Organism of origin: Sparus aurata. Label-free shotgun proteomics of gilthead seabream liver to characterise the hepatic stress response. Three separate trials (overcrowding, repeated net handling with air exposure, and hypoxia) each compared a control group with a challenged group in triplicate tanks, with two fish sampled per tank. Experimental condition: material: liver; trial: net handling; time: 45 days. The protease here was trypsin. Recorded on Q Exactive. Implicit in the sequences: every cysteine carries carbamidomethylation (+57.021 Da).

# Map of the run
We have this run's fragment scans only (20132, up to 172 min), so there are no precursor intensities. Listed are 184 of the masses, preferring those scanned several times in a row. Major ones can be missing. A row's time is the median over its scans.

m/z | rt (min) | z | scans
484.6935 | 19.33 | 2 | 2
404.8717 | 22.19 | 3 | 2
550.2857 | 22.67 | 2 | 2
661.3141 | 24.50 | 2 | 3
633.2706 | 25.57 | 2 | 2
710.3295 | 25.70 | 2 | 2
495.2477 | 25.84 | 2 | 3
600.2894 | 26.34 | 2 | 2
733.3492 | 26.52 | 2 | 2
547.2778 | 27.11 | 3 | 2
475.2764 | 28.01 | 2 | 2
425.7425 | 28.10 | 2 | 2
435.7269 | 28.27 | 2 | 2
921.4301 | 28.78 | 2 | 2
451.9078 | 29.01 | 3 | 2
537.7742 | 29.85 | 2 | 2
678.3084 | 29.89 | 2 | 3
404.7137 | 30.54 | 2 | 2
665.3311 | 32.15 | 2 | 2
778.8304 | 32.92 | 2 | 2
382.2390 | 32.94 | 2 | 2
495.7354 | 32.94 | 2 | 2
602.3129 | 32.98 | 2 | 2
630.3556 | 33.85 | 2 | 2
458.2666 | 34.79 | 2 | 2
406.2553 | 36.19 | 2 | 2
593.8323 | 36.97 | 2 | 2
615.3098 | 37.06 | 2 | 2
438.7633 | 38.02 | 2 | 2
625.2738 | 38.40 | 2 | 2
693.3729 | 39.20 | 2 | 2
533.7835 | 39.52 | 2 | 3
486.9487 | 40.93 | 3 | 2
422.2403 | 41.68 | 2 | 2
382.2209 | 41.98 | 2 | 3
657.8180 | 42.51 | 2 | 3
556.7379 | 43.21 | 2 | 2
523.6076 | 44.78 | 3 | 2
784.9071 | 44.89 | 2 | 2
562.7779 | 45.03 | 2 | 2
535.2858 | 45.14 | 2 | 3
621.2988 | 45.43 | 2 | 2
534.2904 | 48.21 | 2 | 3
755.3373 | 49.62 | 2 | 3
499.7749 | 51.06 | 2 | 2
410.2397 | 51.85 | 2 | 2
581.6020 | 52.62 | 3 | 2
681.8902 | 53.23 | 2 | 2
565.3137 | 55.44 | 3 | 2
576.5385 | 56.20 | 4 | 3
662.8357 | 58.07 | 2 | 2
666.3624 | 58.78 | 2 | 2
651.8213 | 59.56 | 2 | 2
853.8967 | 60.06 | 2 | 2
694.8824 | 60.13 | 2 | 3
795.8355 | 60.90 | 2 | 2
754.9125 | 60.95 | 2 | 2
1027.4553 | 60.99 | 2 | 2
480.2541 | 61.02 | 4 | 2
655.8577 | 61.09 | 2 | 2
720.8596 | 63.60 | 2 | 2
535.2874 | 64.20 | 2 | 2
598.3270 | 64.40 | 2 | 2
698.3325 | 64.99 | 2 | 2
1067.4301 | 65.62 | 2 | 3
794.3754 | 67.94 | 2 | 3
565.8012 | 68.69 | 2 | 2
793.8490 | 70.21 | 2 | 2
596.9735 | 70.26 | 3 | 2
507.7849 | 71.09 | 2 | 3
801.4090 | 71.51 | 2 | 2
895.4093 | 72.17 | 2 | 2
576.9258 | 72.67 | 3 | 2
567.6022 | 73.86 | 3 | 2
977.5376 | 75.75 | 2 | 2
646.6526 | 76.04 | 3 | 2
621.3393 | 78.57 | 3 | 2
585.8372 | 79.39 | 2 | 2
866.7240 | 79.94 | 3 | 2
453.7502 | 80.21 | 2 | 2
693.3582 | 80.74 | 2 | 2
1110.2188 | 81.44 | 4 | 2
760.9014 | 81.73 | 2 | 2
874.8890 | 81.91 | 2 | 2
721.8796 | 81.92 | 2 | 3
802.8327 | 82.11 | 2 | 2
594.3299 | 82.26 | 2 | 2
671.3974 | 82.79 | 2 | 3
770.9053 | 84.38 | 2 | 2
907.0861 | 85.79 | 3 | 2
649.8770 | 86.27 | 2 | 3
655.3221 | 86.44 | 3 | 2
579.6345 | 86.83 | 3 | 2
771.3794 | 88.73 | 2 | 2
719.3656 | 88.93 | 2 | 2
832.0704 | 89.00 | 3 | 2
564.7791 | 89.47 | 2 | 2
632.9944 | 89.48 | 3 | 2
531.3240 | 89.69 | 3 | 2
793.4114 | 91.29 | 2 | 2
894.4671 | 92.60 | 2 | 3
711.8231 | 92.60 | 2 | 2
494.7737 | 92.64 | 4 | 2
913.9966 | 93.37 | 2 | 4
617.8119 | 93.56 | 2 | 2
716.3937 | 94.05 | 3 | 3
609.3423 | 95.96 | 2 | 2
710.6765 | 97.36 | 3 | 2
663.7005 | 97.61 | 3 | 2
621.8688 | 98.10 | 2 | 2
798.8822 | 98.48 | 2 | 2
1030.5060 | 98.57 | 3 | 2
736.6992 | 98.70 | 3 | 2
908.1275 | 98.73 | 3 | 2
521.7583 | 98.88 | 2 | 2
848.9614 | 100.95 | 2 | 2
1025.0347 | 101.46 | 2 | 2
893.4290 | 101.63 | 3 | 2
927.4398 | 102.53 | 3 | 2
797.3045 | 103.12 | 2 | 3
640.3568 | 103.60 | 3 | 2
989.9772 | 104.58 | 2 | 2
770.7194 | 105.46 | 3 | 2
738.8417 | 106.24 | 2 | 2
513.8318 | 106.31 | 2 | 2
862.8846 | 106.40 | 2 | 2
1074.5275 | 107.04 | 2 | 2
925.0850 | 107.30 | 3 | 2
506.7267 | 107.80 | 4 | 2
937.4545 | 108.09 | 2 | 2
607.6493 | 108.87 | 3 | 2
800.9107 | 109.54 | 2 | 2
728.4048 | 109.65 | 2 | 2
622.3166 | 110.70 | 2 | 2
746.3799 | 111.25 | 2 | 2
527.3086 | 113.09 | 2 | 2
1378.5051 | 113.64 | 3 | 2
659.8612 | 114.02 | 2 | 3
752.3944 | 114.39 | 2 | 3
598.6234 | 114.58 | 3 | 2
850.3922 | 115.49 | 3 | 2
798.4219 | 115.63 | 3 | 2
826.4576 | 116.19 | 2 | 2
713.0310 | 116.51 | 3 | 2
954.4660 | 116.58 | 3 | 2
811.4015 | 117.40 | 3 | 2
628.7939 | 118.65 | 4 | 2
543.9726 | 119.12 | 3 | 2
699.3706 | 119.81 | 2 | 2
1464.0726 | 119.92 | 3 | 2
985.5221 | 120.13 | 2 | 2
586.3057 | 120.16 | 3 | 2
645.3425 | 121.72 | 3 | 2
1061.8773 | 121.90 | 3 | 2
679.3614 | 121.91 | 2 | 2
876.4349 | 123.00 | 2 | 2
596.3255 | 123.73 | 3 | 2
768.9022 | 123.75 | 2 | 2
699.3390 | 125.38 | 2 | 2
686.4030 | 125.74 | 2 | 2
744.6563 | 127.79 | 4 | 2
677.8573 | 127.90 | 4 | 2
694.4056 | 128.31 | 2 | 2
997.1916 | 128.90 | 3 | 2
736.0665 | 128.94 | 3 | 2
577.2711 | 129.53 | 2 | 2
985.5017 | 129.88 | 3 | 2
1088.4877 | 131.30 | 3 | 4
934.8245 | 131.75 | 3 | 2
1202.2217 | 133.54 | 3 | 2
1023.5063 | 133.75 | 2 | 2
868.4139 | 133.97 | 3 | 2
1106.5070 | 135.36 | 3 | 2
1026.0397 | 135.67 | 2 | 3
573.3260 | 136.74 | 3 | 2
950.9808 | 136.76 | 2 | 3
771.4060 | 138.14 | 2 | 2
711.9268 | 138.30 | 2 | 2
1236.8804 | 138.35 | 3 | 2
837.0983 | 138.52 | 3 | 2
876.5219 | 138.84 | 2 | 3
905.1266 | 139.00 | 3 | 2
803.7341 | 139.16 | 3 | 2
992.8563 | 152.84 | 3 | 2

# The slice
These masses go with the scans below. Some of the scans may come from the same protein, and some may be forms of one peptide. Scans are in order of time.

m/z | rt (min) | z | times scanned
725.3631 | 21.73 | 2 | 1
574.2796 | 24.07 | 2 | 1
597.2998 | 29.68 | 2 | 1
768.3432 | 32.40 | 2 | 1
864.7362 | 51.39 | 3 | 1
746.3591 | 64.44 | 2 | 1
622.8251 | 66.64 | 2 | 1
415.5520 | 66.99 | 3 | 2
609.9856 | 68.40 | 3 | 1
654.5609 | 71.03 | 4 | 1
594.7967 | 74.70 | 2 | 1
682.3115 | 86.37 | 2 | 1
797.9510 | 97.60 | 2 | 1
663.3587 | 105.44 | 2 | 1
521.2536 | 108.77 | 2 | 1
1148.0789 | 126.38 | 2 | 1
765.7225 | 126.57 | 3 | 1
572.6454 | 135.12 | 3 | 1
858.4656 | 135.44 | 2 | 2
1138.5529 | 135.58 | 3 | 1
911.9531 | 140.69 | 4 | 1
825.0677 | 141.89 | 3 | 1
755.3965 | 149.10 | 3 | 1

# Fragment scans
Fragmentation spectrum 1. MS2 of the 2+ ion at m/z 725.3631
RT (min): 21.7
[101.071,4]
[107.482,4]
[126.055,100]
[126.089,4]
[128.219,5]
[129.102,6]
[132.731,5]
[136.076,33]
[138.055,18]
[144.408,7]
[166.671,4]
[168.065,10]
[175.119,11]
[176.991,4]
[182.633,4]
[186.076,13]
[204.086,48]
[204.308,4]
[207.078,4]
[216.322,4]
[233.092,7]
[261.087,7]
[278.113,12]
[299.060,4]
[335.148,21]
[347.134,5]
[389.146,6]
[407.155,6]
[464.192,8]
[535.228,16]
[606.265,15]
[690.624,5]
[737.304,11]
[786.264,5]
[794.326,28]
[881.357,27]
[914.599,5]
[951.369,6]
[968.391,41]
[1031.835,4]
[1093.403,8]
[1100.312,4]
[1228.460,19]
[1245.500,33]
Possible identities: unidentified

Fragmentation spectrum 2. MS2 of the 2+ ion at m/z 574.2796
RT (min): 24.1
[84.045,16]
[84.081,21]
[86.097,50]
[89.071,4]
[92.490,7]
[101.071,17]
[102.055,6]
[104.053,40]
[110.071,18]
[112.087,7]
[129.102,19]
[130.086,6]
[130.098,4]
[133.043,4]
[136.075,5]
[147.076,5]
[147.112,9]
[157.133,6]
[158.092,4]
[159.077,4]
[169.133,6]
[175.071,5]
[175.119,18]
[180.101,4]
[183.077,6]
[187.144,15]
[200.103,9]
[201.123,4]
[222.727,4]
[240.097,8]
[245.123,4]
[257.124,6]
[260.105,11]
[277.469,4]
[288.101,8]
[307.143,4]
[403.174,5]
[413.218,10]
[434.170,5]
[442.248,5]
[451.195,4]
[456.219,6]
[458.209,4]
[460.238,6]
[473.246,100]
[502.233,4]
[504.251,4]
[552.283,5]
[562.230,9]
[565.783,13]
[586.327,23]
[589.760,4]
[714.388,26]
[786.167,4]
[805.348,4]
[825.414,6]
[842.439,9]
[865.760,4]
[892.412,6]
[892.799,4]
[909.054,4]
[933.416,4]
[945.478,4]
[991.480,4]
Possible identities:
1. SSMQQIPSNR	near certain
Labelled peaks:
[84.045,16] "immonium Q-NH3"
[84.081,21] "?"
[86.097,50] "immonium L/I"
[89.071,4] "?"
[92.490,7] "?"
[101.071,17] "immonium Q"
[102.055,6] "?"
[104.053,40] "immonium M"
[110.071,18] "?"
[112.087,7] "immonium R-NH3"
[129.102,19] "?"
[130.086,6] "?"
[130.098,4] "?"
[133.043,4] "?"
[136.075,5] "?"
[147.076,5] "a2"
[147.112,9] "?"
[157.133,6] "?"
[158.092,4] "y1-NH3"
[159.077,4] "?"
[169.133,6] "?"
[175.071,5] "b2"
[175.119,18] "y1"
[180.101,4] "?"
[183.077,6] "?"
[187.144,15] "?"
[200.103,9] "?"
[201.123,4] "?"
[222.727,4] "?"
[240.097,8] "?"
[245.123,4] "?"
[257.124,6] "internal QQ"
[260.105,11] "internal MQ"
[277.469,4] "?"
[288.101,8] "b3-H2O"
[307.143,4] "?"
[403.174,5] "?"
[413.218,10] "y7-NH3++"
[434.170,5] "b4"
[442.248,5] "?"
[451.195,4] "?"
[456.219,6] "y4-NH3"
[458.209,4] "?"
[460.238,6] "?"
[473.246,100] "y4"
[502.233,4] "?"
[504.251,4] "?"
[552.283,5] "?"
[562.230,9] "b5"
[565.783,13] "?"
[586.327,23] "y5"
[589.760,4] "?"
[714.388,26] "y6"
[786.167,4] "?"
[805.348,4] "?"
[825.414,6] "y7-NH3"
[842.439,9] "y7"
[865.760,4] "?"
[892.412,6] "?"
[892.799,4] "?"
[909.054,4] "?"
[933.416,4] "?"
[945.478,4] "?"
[991.480,4] "?"

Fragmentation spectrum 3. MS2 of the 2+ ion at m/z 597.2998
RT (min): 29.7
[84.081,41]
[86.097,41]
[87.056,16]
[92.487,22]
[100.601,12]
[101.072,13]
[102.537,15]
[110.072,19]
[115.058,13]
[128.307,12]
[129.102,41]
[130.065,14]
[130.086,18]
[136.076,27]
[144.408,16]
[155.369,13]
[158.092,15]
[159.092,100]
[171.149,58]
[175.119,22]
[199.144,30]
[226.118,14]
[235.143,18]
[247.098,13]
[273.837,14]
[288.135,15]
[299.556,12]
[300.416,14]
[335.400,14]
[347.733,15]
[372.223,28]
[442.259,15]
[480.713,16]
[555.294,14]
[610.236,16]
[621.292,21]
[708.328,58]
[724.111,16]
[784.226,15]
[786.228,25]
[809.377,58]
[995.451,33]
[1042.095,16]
Possible identities:
1. VVWTSSSNASR	near certain
Labelled peaks:
[84.081,41] "?"
[86.097,41] "?"
[87.056,16] "immonium N"
[92.487,22] "?"
[100.601,12] "?"
[101.072,13] "?"
[102.537,15] "?"
[110.072,19] "?"
[115.058,13] "?"
[128.307,12] "?"
[129.102,41] "?"
[130.065,14] "?"
[130.086,18] "?"
[136.076,27] "?"
[144.408,16] "?"
[155.369,13] "?"
[158.092,15] "y1-NH3"
[159.092,100] "immonium W"
[171.149,58] "a2"
[175.119,22] "y1"
[199.144,30] "b2"
[226.118,14] "?"
[235.143,18] "?"
[247.098,13] "?"
[273.837,14] "?"
[288.135,15] "internal WT"
[299.556,12] "?"
[300.416,14] "?"
[335.400,14] "?"
[347.733,15] "?"
[372.223,28] "?"
[442.259,15] "?"
[480.713,16] "?"
[555.294,14] "b5-H2O"
[610.236,16] "?"
[621.292,21] "y6"
[708.328,58] "y7"
[724.111,16] "?"
[784.226,15] "?"
[786.228,25] "?"
[809.377,58] "y8"
[995.451,33] "y9"
[1042.095,16] "?"

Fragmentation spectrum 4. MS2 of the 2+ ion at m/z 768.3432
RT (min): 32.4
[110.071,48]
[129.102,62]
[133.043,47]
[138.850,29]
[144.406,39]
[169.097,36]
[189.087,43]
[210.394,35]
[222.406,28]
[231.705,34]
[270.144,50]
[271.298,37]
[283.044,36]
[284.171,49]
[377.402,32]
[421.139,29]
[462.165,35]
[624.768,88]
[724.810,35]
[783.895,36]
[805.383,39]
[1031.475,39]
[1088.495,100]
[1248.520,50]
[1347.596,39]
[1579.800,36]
Possible identities:
1. STVCGPESFTADHK	very likely
Labelled peaks:
[110.071,48] "immonium H"
[129.102,62] "y1-H2O"
[133.043,47] "immonium C(cam)"
[138.850,29] "?"
[144.406,39] "?"
[169.097,36] "?"
[189.087,43] "b2"
[210.394,35] "?"
[222.406,28] "?"
[231.705,34] "?"
[270.144,50] "b3-H2O"
[271.298,37] "?"
[283.044,36] "?"
[284.171,49] "y2"
[377.402,32] "?"
[421.139,29] "?"
[462.165,35] "?"
[624.768,88] "y11++"
[724.810,35] "?"
[783.895,36] "?"
[805.383,39] "y7"
[1031.475,39] "y9"
[1088.495,100] "y10"
[1248.520,50] "y11"
[1347.596,39] "y12"
[1579.800,36] "?"

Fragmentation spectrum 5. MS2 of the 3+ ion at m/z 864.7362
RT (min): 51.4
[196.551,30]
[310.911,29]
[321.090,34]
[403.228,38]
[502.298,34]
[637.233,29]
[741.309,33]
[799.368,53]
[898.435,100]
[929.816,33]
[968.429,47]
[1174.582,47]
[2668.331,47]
Possible identities:
1. TSRPENNVIYNCNEDFHVGQAK	toss-up
Labelled peaks:
[196.551,30] "?"
[310.911,29] "?"
[321.090,34] "?"
[403.228,38] "y4"
[502.298,34] "y5"
[637.233,29] "?"
[741.309,33] "?"
[799.368,53] "b7"
[898.435,100] "b8"
[929.816,33] "?"
[968.429,47] "?"
[1174.582,47] "b10"
[2668.331,47] "?"

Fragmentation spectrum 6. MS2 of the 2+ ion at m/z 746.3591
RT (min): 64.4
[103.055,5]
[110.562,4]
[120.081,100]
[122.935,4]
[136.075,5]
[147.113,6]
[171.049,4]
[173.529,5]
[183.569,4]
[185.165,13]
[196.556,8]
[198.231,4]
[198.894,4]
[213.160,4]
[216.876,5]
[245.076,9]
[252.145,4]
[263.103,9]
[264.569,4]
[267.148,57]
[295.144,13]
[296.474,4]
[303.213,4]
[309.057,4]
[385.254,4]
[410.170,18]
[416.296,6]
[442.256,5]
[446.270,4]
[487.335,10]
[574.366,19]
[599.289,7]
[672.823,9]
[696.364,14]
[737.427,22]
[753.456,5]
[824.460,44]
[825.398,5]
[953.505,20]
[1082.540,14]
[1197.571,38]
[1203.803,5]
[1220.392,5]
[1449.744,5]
Possible identities:
1. FFDEESYSALRK	near certain
Labelled peaks:
[103.055,5] "?"
[110.562,4] "?"
[120.081,100] "immonium F"
[122.935,4] "?"
[136.075,5] "immonium Y"
[147.113,6] "y1"
[171.049,4] "?"
[173.529,5] "?"
[183.569,4] "?"
[185.165,13] "?"
[196.556,8] "?"
[198.231,4] "?"
[198.894,4] "?"
[213.160,4] "?"
[216.876,5] "?"
[245.076,9] "internal DE"
[252.145,4] "?"
[263.103,9] "internal FD"
[264.569,4] "?"
[267.148,57] "a2"
[295.144,13] "b2"
[296.474,4] "?"
[303.213,4] "y2"
[309.057,4] "?"
[385.254,4] "?"
[410.170,18] "b3"
[416.296,6] "y3"
[442.256,5] "?"
[446.270,4] "?"
[487.335,10] "y4"
[574.366,19] "y5"
[599.289,7] "y10++"
[672.823,9] "y11++"
[696.364,14] "?"
[737.427,22] "y6"
[753.456,5] "?"
[824.460,44] "y7"
[825.398,5] "?"
[953.505,20] "y8"
[1082.540,14] "y9"
[1197.571,38] "y10"
[1203.803,5] "?"
[1220.392,5] "?"
[1449.744,5] "?"

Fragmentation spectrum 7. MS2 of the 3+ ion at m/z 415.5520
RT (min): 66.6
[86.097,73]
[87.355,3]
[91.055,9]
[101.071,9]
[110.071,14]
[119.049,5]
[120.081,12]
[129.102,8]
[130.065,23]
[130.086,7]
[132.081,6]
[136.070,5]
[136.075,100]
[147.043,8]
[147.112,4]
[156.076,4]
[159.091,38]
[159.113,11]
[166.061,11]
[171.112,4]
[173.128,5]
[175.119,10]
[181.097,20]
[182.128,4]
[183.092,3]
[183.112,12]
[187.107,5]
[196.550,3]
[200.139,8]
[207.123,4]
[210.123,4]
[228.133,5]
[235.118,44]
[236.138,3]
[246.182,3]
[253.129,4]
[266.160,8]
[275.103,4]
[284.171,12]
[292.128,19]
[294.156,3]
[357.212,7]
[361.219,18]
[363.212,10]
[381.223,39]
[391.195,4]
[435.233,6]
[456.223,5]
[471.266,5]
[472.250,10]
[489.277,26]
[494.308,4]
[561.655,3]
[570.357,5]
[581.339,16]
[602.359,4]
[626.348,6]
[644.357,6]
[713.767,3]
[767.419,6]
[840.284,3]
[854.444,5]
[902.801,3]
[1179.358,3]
Possible identities:
1. YQVSWSLPHK	near certain
Labelled peaks:
[86.097,73] "immonium L/I"
[87.355,3] "?"
[91.055,9] "?"
[101.071,9] "immonium Q"
[110.071,14] "immonium H"
[119.049,5] "?"
[120.081,12] "?"
[129.102,8] "y1-H2O"
[130.065,23] "?"
[130.086,7] "y1-NH3"
[132.081,6] "?"
[136.070,5] "?"
[136.075,100] "immonium Y"
[147.043,8] "?"
[147.112,4] "y1"
[156.076,4] "?"
[159.091,38] "immonium W"
[159.113,11] "internal VS-CO"
[166.061,11] "?"
[171.112,4] "?"
[173.128,5] "?"
[175.119,10] "?"
[181.097,20] "?"
[182.128,4] "?"
[183.092,3] "?"
[183.112,12] "?"
[187.107,5] "internal VS"
[196.550,3] "?"
[200.139,8] "internal QV-CO"
[207.123,4] "internal PH-CO"
[210.123,4] "?"
[228.133,5] "internal QV"
[235.118,44] "internal PH"
[236.138,3] "?"
[246.182,3] "?"
[253.129,4] "?"
[266.160,8] "y2-H2O"
[275.103,4] "b2-NH3"
[284.171,12] "y2"
[292.128,19] "b2"
[294.156,3] "?"
[357.212,7] "?"
[361.219,18] "?"
[363.212,10] "y3-H2O"
[381.223,39] "y3"
[391.195,4] "b3"
[435.233,6] "internal SLPH"
[456.223,5] "?"
[471.266,5] "?"
[472.250,10] "?"
[489.277,26] "?"
[494.308,4] "y4"
[561.655,3] "?"
[570.357,5] "?"
[581.339,16] "y5"
[602.359,4] "?"
[626.348,6] "?"
[644.357,6] "?"
[713.767,3] "?"
[767.419,6] "y6"
[840.284,3] "?"
[854.444,5] "y7"
[902.801,3] "?"
[1179.358,3] "?"
Probable co-eluting peptide: KLDLSSLQSVR/3 at m/z 415.91, with y1 = 175.12 | b3 = 357.21 | y3 = 361.22 | y4 = 489.28 | y5 = 602.36 | b6 = 644.36

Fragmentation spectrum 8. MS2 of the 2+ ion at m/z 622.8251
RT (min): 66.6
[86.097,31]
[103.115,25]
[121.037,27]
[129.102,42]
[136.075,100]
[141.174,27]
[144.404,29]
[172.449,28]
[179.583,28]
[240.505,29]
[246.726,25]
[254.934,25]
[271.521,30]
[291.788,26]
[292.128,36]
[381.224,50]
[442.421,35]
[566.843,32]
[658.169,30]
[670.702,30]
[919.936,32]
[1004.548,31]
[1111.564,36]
Possible identities:
1. YQVSWSLPHK	toss-up
Labelled peaks:
[86.097,31] "immonium L/I"
[103.115,25] "?"
[121.037,27] "?"
[129.102,42] "y1-H2O"
[136.075,100] "immonium Y"
[141.174,27] "?"
[144.404,29] "?"
[172.449,28] "?"
[179.583,28] "?"
[240.505,29] "?"
[246.726,25] "?"
[254.934,25] "?"
[271.521,30] "?"
[291.788,26] "?"
[292.128,36] "b2"
[381.224,50] "y3"
[442.421,35] "?"
[566.843,32] "?"
[658.169,30] "?"
[670.702,30] "?"
[919.936,32] "?"
[1004.548,31] "?"
[1111.564,36] "?"

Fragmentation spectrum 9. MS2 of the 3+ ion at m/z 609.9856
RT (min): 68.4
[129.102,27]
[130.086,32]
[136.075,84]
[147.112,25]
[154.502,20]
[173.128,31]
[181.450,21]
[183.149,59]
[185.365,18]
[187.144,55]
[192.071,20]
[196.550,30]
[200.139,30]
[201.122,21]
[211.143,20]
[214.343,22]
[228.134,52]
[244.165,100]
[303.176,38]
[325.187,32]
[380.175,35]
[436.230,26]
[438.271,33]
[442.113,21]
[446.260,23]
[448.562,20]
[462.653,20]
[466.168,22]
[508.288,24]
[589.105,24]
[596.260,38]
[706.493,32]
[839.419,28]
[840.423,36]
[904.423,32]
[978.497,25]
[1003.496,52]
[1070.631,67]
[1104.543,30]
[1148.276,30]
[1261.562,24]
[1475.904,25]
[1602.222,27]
Possible identities:
1. LPINISSTYCGAHAVPK	very likely
Labelled peaks:
[129.102,27] "y1-H2O"
[130.086,32] "y1-NH3"
[136.075,84] "immonium Y"
[147.112,25] "y1"
[154.502,20] "?"
[173.128,31] "?"
[181.450,21] "?"
[183.149,59] "a2"
[185.365,18] "?"
[187.144,55] "?"
[192.071,20] "?"
[196.550,30] "?"
[200.139,30] "?"
[201.122,21] "?"
[211.143,20] "b2"
[214.343,22] "?"
[228.134,52] "?"
[244.165,100] "y2"
[303.176,38] "y6-NH3++"
[325.187,32] "internal PIN"
[380.175,35] "?"
[436.230,26] "?"
[438.271,33] "b4"
[442.113,21] "?"
[446.260,23] "?"
[448.562,20] "?"
[462.653,20] "?"
[466.168,22] "?"
[508.288,24] "?"
[589.105,24] "?"
[596.260,38] "?"
[706.493,32] "?"
[839.419,28] "y8"
[840.423,36] "?"
[904.423,32] "?"
[978.497,25] "?"
[1003.496,52] "?"
[1070.631,67] "?"
[1104.543,30] "?"
[1148.276,30] "?"
[1261.562,24] "?"
[1475.904,25] "?"
[1602.222,27] "?"
Probable co-eluting peptide: ITVDEVDLEGK/2 at m/z 609.32, with y4 = 446.26 | y8 = 904.42 | y9 = 1003.50 | y10 = 1104.54

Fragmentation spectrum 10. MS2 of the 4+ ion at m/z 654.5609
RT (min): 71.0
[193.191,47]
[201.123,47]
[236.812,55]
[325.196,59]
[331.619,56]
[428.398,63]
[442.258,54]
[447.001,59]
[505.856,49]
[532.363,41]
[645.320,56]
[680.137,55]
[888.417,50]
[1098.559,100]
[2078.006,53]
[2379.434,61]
Possible identities:
1. STVCGPESFTADHKPLMGEAPEVR	toss-up
Labelled peaks:
[193.191,47] "?"
[201.123,47] "?"
[236.812,55] "?"
[325.196,59] "?"
[331.619,56] "?"
[428.398,63] "?"
[442.258,54] "?"
[447.001,59] "?"
[505.856,49] "?"
[532.363,41] "?"
[645.320,56] "?"
[680.137,55] "?"
[888.417,50] "y8"
[1098.559,100] "y10"
[2078.006,53] "?"
[2379.434,61] "?"

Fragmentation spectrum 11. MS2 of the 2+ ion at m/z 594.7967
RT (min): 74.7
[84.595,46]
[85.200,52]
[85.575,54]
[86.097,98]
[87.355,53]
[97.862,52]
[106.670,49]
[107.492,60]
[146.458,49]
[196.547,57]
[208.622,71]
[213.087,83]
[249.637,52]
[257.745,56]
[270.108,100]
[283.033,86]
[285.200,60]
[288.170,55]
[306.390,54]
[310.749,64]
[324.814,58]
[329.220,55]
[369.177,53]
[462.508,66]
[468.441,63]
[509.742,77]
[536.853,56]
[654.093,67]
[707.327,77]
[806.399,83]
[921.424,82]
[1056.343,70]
Possible identities:
1. LGPDVCCVLR	very likely
Labelled peaks:
[84.595,46] "?"
[85.200,52] "?"
[85.575,54] "?"
[86.097,98] "immonium L/I"
[87.355,53] "?"
[97.862,52] "?"
[106.670,49] "?"
[107.492,60] "?"
[146.458,49] "?"
[196.547,57] "?"
[208.622,71] "?"
[213.087,83] "?"
[249.637,52] "?"
[257.745,56] "?"
[270.108,100] "internal GPD"
[283.033,86] "?"
[285.200,60] "?"
[288.170,55] "?"
[306.390,54] "?"
[310.749,64] "?"
[324.814,58] "?"
[329.220,55] "?"
[369.177,53] "internal GPDV"
[462.508,66] "?"
[468.441,63] "?"
[509.742,77] "y8++"
[536.853,56] "?"
[654.093,67] "?"
[707.327,77] "y5"
[806.399,83] "y6"
[921.424,82] "y7"
[1056.343,70] "?"

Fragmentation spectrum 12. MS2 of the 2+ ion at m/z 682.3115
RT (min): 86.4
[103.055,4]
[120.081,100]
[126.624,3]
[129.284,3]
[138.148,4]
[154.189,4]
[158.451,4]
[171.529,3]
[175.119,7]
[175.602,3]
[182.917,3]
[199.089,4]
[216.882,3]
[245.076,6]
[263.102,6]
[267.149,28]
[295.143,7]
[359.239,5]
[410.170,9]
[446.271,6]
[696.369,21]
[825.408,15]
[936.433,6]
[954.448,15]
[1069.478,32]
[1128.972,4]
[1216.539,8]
Relative to scan 6, the neutral mass is about 128.10 Da lighter. Shared peaks include scan 6's b2 and b3. Moved by the same mass: scan 6's y2 to 175.12 (y1 here), y4 to 359.24 (y3 here), y5 to 446.27 (y4 here), y7 to 696.37 (y6 here), y8 to 825.41 (y7 here).
Possible identities:
1. FFDEESYSALR	near certain
Labelled peaks:
[103.055,4] "?"
[120.081,100] "immonium F"
[126.624,3] "?"
[129.284,3] "?"
[138.148,4] "?"
[154.189,4] "?"
[158.451,4] "?"
[171.529,3] "?"
[175.119,7] "y1"
[175.602,3] "?"
[182.917,3] "?"
[199.089,4] "?"
[216.882,3] "?"
[245.076,6] "internal DE"
[263.102,6] "internal FD"
[267.149,28] "a2"
[295.143,7] "b2"
[359.239,5] "y3"
[410.170,9] "b3"
[446.271,6] "y4"
[696.369,21] "y6"
[825.408,15] "y7"
[936.433,6] "y8-H2O"
[954.448,15] "y8"
[1069.478,32] "y9"
[1128.972,4] "?"
[1216.539,8] "y10"

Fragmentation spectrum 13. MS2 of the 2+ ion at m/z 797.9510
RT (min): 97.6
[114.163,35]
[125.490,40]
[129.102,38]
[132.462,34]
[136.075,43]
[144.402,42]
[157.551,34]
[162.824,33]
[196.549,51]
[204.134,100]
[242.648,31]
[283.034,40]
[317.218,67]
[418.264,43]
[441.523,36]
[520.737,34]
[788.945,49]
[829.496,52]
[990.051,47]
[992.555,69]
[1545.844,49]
Possible identities:
1. LRELFGLYGQTIGK	very likely
Labelled peaks:
[114.163,35] "?"
[125.490,40] "?"
[129.102,38] "y1-H2O"
[132.462,34] "?"
[136.075,43] "immonium Y"
[144.402,42] "?"
[157.551,34] "?"
[162.824,33] "?"
[196.549,51] "?"
[204.134,100] "y2"
[242.648,31] "?"
[283.034,40] "?"
[317.218,67] "y3"
[418.264,43] "y4"
[441.523,36] "?"
[520.737,34] "?"
[788.945,49] "precursor-H2O++"
[829.496,52] "b7"
[990.051,47] "?"
[992.555,69] "b8"
[1545.844,49] "?"

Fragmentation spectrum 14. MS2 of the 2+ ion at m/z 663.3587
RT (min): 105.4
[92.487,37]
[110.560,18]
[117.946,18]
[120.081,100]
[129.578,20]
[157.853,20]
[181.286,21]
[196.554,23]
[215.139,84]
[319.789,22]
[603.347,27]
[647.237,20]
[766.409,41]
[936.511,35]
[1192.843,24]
Possible identities:
1. ELFGLYGQTIGK	very likely
Labelled peaks:
[92.487,37] "?"
[110.560,18] "?"
[117.946,18] "?"
[120.081,100] "immonium F"
[129.578,20] "?"
[157.853,20] "?"
[181.286,21] "?"
[196.554,23] "?"
[215.139,84] "a2"
[319.789,22] "?"
[603.347,27] "y6"
[647.237,20] "?"
[766.409,41] "y7"
[936.511,35] "y9"
[1192.843,24] "?"

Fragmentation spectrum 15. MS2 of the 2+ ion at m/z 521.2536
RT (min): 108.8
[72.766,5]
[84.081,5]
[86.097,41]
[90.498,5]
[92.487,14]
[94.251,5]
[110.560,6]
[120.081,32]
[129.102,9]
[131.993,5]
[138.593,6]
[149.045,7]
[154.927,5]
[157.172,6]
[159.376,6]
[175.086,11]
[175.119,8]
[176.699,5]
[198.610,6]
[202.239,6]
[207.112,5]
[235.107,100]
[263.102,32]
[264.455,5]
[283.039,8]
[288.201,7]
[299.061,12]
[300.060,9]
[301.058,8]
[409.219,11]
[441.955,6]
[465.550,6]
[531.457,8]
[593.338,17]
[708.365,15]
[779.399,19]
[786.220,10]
Possible identities:
1. DFADALSFR	near certain
Labelled peaks:
[72.766,5] "?"
[84.081,5] "?"
[86.097,41] "immonium L/I"
[90.498,5] "?"
[92.487,14] "?"
[94.251,5] "?"
[110.560,6] "?"
[120.081,32] "immonium F"
[129.102,9] "?"
[131.993,5] "?"
[138.593,6] "?"
[149.045,7] "?"
[154.927,5] "?"
[157.172,6] "?"
[159.376,6] "?"
[175.086,11] "?"
[175.119,8] "y1"
[176.699,5] "?"
[198.610,6] "?"
[202.239,6] "?"
[207.112,5] "?"
[235.107,100] "a2"
[263.102,32] "b2"
[264.455,5] "?"
[283.039,8] "?"
[288.201,7] "?"
[299.061,12] "?"
[300.060,9] "?"
[301.058,8] "?"
[409.219,11] "y3"
[441.955,6] "?"
[465.550,6] "?"
[531.457,8] "?"
[593.338,17] "y5"
[708.365,15] "y6"
[779.399,19] "y7"
[786.220,10] "?"

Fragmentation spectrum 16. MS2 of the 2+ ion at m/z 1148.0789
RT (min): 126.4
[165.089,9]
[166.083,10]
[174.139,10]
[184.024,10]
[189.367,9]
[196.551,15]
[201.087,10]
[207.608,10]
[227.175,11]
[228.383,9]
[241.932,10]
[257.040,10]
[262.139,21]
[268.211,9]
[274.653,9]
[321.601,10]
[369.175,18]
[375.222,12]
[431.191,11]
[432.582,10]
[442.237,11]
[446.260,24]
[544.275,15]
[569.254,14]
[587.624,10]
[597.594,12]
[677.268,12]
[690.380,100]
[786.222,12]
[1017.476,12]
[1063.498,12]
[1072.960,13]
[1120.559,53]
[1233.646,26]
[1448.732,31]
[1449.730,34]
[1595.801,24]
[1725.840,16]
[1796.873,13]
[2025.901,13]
Possible identities:
1. LLGSEAEFSQLSNTQPFAIDK	very likely
Labelled peaks:
[165.089,9] "?"
[166.083,10] "?"
[174.139,10] "?"
[184.024,10] "?"
[189.367,9] "?"
[196.551,15] "?"
[201.087,10] "internal EA"
[207.608,10] "?"
[227.175,11] "b2"
[228.383,9] "?"
[241.932,10] "?"
[257.040,10] "?"
[262.139,21] "y2"
[268.211,9] "?"
[274.653,9] "?"
[321.601,10] "?"
[369.175,18] "?"
[375.222,12] "y3"
[431.191,11] "internal SNTQ"
[432.582,10] "?"
[442.237,11] "?"
[446.260,24] "y4"
[544.275,15] "internal PFAID"
[569.254,14] "?"
[587.624,10] "?"
[597.594,12] "?"
[677.268,12] "?"
[690.380,100] "y6"
[786.222,12] "?"
[1017.476,12] "?"
[1063.498,12] "?"
[1072.960,13] "?"
[1120.559,53] "y10"
[1233.646,26] "y11"
[1448.732,31] "y13"
[1449.730,34] "y13 isotope"
[1595.801,24] "y14"
[1725.840,16] "?"
[1796.873,13] "?"
[2025.901,13] "?"

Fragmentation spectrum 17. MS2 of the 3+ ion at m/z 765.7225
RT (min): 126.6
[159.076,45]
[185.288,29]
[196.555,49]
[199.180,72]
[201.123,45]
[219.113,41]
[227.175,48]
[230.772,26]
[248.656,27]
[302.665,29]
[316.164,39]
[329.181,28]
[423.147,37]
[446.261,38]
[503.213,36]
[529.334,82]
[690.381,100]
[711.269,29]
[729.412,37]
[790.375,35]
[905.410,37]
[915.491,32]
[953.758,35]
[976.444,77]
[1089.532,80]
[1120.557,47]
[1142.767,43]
The same neutral mass as scan 16, in a different charge state and at about the same time. The peaks in common include scan 16's b2, y4, y6 and y10.
Possible identities:
1. LLGSEAEFSQLSNTQPFAIDK	toss-up
Labelled peaks:
[159.076,45] "?"
[185.288,29] "?"
[196.555,49] "?"
[199.180,72] "a2"
[201.123,45] "?"
[219.113,41] "?"
[227.175,48] "b2"
[230.772,26] "?"
[248.656,27] "?"
[302.665,29] "?"
[316.164,39] "internal PFA"
[329.181,28] "internal SQL"
[423.147,37] "?"
[446.261,38] "y4"
[503.213,36] "?"
[529.334,82] "?"
[690.381,100] "y6"
[711.269,29] "?"
[729.412,37] "?"
[790.375,35] "?"
[905.410,37] "?"
[915.491,32] "?"
[953.758,35] "?"
[976.444,77] "?"
[1089.532,80] "?"
[1120.557,47] "y10"
[1142.767,43] "?"

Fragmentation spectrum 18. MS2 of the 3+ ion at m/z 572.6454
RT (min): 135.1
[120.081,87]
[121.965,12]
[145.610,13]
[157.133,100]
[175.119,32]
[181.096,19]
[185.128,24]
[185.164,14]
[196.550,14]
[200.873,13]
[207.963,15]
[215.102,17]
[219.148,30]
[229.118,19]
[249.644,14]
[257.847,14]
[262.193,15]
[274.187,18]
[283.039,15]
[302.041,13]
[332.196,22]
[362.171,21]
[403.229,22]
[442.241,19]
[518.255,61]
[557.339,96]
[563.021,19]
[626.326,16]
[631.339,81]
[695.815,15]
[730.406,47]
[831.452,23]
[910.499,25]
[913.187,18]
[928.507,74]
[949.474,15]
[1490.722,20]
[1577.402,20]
Possible identities:
1. AIFVDLEPTVIDEVR	near certain
Labelled peaks:
[120.081,87] "immonium F"
[121.965,12] "?"
[145.610,13] "?"
[157.133,100] "a2"
[175.119,32] "y1"
[181.096,19] "?"
[185.128,24] "b2"
[185.164,14] "?"
[196.550,14] "?"
[200.873,13] "?"
[207.963,15] "?"
[215.102,17] "internal VD"
[219.148,30] "?"
[229.118,19] "internal DL"
[249.644,14] "?"
[257.847,14] "?"
[262.193,15] "?"
[274.187,18] "y2"
[283.039,15] "?"
[302.041,13] "?"
[332.196,22] "b3"
[362.171,21] "internal FVD"
[403.229,22] "y3"
[442.241,19] "?"
[518.255,61] "y4"
[557.339,96] "?"
[563.021,19] "?"
[626.326,16] "?"
[631.339,81] "y5"
[695.815,15] "?"
[730.406,47] "y6"
[831.452,23] "y7"
[910.499,25] "y8-H2O"
[913.187,18] "?"
[928.507,74] "y8"
[949.474,15] "?"
[1490.722,20] "?"
[1577.402,20] "?"

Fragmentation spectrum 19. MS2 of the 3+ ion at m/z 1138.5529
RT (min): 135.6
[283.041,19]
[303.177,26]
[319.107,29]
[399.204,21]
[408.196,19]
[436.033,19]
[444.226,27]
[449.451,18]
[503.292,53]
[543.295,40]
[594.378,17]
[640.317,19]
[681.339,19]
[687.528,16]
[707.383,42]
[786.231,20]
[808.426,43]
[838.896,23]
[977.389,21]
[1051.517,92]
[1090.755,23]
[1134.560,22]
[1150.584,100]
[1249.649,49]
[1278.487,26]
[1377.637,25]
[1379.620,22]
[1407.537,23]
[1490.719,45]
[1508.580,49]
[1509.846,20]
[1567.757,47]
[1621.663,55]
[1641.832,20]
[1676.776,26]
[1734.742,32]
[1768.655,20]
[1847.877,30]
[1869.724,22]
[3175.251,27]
Possible identities:
1. IITVEDHYYEGGLGEAVCSAVVNETGFTVQR	very likely
Labelled peaks:
[283.041,19] "?"
[303.177,26] "y2"
[319.107,29] "internal CSA"
[399.204,21] "?"
[408.196,19] "?"
[436.033,19] "?"
[444.226,27] "?"
[449.451,18] "?"
[503.292,53] "y4"
[543.295,40] "?"
[594.378,17] "?"
[640.317,19] "?"
[681.339,19] "?"
[687.528,16] "?"
[707.383,42] "y6"
[786.231,20] "?"
[808.426,43] "b7"
[838.896,23] "b15++"
[977.389,21] "?"
[1051.517,92] "y9"
[1090.755,23] "?"
[1134.560,22] "b9"
[1150.584,100] "y10"
[1249.649,49] "y11"
[1278.487,26] "?"
[1377.637,25] "b12"
[1379.620,22] "?"
[1407.537,23] "?"
[1490.719,45] "b13"
[1508.580,49] "?"
[1509.846,20] "?"
[1567.757,47] "y14"
[1621.663,55] "?"
[1641.832,20] "?"
[1676.776,26] "b15"
[1734.742,32] "?"
[1768.655,20] "?"
[1847.877,30] "?"
[1869.724,22] "?"
[3175.251,27] "?"

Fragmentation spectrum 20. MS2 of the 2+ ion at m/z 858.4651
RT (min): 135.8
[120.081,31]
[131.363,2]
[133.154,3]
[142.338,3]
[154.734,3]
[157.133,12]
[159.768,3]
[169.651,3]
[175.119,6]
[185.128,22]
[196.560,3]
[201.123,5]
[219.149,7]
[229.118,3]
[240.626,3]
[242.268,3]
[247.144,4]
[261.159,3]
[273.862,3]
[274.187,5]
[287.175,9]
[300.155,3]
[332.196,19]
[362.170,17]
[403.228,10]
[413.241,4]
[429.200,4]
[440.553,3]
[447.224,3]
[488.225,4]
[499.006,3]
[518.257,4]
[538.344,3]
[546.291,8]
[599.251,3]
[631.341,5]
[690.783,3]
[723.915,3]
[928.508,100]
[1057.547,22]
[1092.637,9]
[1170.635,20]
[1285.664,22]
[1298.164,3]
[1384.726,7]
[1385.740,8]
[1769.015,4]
The same neutral mass as scan 18, at another charge. The peaks in common include that scan's b2, b3, y1, y2, y3, y4, y5 and y8.
Possible identities:
1. AIFVDLEPTVIDEVR	near certain
Labelled peaks:
[120.081,31] "immonium F"
[131.363,2] "?"
[133.154,3] "?"
[142.338,3] "?"
[154.734,3] "?"
[157.133,12] "a2"
[159.768,3] "?"
[169.651,3] "?"
[175.119,6] "y1"
[185.128,22] "b2"
[196.560,3] "?"
[201.123,5] "internal TV"
[219.149,7] "internal FV-CO"
[229.118,3] "internal DL"
[240.626,3] "?"
[242.268,3] "?"
[247.144,4] "internal FV"
[261.159,3] "internal IF"
[273.862,3] "?"
[274.187,5] "y2"
[287.175,9] "?"
[300.155,3] "?"
[332.196,19] "b3"
[362.170,17] "internal FVD"
[403.228,10] "y3"
[413.241,4] "?"
[429.200,4] "?"
[440.553,3] "?"
[447.224,3] "?"
[488.225,4] "?"
[499.006,3] "?"
[518.257,4] "y4"
[538.344,3] "?"
[546.291,8] "b5"
[599.251,3] "?"
[631.341,5] "y5"
[690.783,3] "?"
[723.915,3] "?"
[928.508,100] "y8"
[1057.547,22] "y9"
[1092.637,9] "?"
[1170.635,20] "y10"
[1285.664,22] "y11"
[1298.164,3] "?"
[1384.726,7] "y12"
[1385.740,8] "y12 isotope"
[1769.015,4] "?"

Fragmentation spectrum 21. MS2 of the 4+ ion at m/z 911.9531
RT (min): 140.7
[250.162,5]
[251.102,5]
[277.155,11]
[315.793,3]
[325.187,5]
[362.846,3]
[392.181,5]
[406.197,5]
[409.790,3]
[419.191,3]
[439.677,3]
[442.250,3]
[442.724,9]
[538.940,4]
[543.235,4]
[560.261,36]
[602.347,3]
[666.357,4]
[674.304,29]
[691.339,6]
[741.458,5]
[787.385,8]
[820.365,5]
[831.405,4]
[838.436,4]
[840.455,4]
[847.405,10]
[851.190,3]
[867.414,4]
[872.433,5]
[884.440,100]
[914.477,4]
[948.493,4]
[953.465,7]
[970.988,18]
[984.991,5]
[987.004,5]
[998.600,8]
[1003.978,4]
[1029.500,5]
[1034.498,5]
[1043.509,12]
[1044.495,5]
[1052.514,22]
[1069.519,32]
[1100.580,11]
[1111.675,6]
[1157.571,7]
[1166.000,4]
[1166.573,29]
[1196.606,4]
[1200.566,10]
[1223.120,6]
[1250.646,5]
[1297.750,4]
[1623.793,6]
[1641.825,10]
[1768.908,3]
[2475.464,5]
Possible identities:
1. VFN[Deamidated]GSGKPIDRGPSVLAEDYLDIMGQPINPQCR	very likely
Labelled peaks:
[250.162,5] "?"
[251.102,5] "?"
[277.155,11] "internal YL"
[315.793,3] "?"
[325.187,5] "internal PIN"
[362.846,3] "?"
[392.181,5] "internal DYL"
[406.197,5] "?"
[409.790,3] "?"
[419.191,3] "b4"
[439.677,3] "?"
[442.250,3] "?"
[442.724,9] "y7++"
[538.940,4] "?"
[543.235,4] "y4-NH3"
[560.261,36] "y4"
[602.347,3] "?"
[666.357,4] "?"
[674.304,29] "y5"
[691.339,6] "b7"
[741.458,5] "?"
[787.385,8] "y6"
[820.365,5] "?"
[831.405,4] "?"
[838.436,4] "?"
[840.455,4] "?"
[847.405,10] "?"
[851.190,3] "?"
[867.414,4] "y7-NH3"
[872.433,5] "?"
[884.440,100] "y7"
[914.477,4] "?"
[948.493,4] "?"
[953.465,7] "b27+++"
[970.988,18] "b19++"
[984.991,5] "?"
[987.004,5] "?"
[998.600,8] "?"
[1003.978,4] "?"
[1029.500,5] "?"
[1034.498,5] "?"
[1043.509,12] "b20-H2O++"
[1044.495,5] "?"
[1052.514,22] "b20++"
[1069.519,32] "y9"
[1100.580,11] "?"
[1111.675,6] "?"
[1157.571,7] "b32+++"
[1166.000,4] "?"
[1166.573,29] "b22++"
[1196.606,4] "?"
[1200.566,10] "y10"
[1223.120,6] "b23++"
[1250.646,5] "?"
[1297.750,4] "?"
[1623.793,6] "?"
[1641.825,10] "?"
[1768.908,3] "?"
[2475.464,5] "?"

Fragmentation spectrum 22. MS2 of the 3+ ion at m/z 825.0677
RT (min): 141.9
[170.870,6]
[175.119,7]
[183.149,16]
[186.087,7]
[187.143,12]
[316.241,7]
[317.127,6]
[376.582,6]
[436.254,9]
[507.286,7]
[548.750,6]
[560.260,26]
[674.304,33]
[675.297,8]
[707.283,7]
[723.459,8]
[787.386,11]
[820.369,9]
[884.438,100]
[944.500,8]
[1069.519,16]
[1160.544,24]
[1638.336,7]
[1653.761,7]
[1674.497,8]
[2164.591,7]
Relative to scan 21, this peptide measures about 1171.60 Da lighter. Shared peaks include scan 21's y4, y5, y6, y7 and y9.
Possible identities:
1. GPSVLAEDYLDIMGQPINPQCR	very likely
Labelled peaks:
[170.870,6] "?"
[175.119,7] "y1"
[183.149,16] "?"
[186.087,7] "internal GQ"
[187.143,12] "?"
[316.241,7] "?"
[317.127,6] "internal MGQ"
[376.582,6] "?"
[436.254,9] "b5-H2O"
[507.286,7] "b6-H2O"
[548.750,6] "?"
[560.260,26] "y4"
[674.304,33] "y5"
[675.297,8] "?"
[707.283,7] "?"
[723.459,8] "?"
[787.386,11] "y6"
[820.369,9] "?"
[884.438,100] "y7"
[944.500,8] "?"
[1069.519,16] "y9"
[1160.544,24] "b11"
[1638.336,7] "?"
[1653.761,7] "?"
[1674.497,8] "?"
[2164.591,7] "?"

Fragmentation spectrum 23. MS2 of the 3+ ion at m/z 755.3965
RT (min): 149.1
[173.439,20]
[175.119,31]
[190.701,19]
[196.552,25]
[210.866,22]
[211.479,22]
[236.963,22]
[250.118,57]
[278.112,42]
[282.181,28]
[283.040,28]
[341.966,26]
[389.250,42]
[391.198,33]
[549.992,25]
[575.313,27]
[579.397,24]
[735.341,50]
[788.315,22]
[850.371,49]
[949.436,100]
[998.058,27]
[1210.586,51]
Possible identities:
1. NYLPAINGIVFLVDCADLTR	very likely
Labelled peaks:
[173.439,20] "?"
[175.119,31] "y1"
[190.701,19] "?"
[196.552,25] "?"
[210.866,22] "?"
[211.479,22] "?"
[236.963,22] "?"
[250.118,57] "a2"
[278.112,42] "b2"
[282.181,28] "internal LPA"
[283.040,28] "?"
[341.966,26] "?"
[389.250,42] "y3"
[391.198,33] "b3"
[549.992,25] "?"
[575.313,27] "y5"
[579.397,24] "?"
[735.341,50] "y6"
[788.315,22] "?"
[850.371,49] "y7"
[949.436,100] "y8"
[998.058,27] "?"
[1210.586,51] "?"

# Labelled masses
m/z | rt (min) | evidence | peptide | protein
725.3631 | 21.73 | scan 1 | unlabelled | -
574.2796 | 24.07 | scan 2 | SSMQQIPSNR | Keratin 18b (A0A671XAV3) (or a close relative)
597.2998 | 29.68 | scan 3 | VVWTSSSNASR | HSD17B7
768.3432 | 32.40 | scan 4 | STVCGPESFTADHK | SARDH
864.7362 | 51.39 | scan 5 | TSRPENNVIYNCNEDFHVGQAK (uncertain) | TKT, if the peptide is right
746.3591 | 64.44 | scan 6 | FFDEESYSALRK | SSR4
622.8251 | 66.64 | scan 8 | YQVSWSLPHK (uncertain) | SSR4, if the peptide is right
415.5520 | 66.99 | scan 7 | YQVSWSLPHK | SSR4
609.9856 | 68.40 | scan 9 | LPINISSTYCGAHAVPK | AMDHD1
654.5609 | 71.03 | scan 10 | STVCGPESFTADHKPLMGEAPEVR (uncertain) | SARDH, if the peptide is right
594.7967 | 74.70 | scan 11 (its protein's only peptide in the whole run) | LGPDVCCVLR | PMVK (rests on one peptide)
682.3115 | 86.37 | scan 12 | FFDEESYSALR | SSR4
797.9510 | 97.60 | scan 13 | LRELFGLYGQTIGK | sar1b
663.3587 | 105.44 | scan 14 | ELFGLYGQTIGK | sar1b
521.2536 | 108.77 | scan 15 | DFADALSFR | L2HGDH
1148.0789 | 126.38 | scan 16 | LLGSEAEFSQLSNTQPFAIDK | AGT
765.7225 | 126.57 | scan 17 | LLGSEAEFSQLSNTQPFAIDK (uncertain) | AGT, if the peptide is right
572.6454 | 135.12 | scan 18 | AIFVDLEPTVIDEVR | TUBA4A
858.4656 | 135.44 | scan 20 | AIFVDLEPTVIDEVR | TUBA4A
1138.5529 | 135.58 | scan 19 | IITVEDHYYEGGLGEAVCSAVVNETGFTVQR | TKT
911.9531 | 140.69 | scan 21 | VFN[Deamidated]GSGKPIDRGPSVLAEDYLDIMGQPINPQCR | atp6v1ba
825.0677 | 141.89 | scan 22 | GPSVLAEDYLDIMGQPINPQCR | atp6v1ba
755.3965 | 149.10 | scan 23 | NYLPAINGIVFLVDCADLTR | sar1b

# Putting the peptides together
- Scans 6, 7 and 12: 3 peptides of Translocon-associated protein subunit delta (SSR4, A0A671XPW9). These scans cover residues 81-90 and 101-112 of its 168 residues. Scan 8 may belong here too.
- Scans 13, 14 and 23: 3 peptides of small monomeric GTPase (sar1b, A0A671XXS5). These scans cover residues 95-114 and 154-167 of its 205 residues.
- Scans 21 and 22: 2 peptides of Vacuolar proton pump subunit B (atp6v1ba, A0A671UXZ1). These scans cover residues 122-154 of its 503 residues.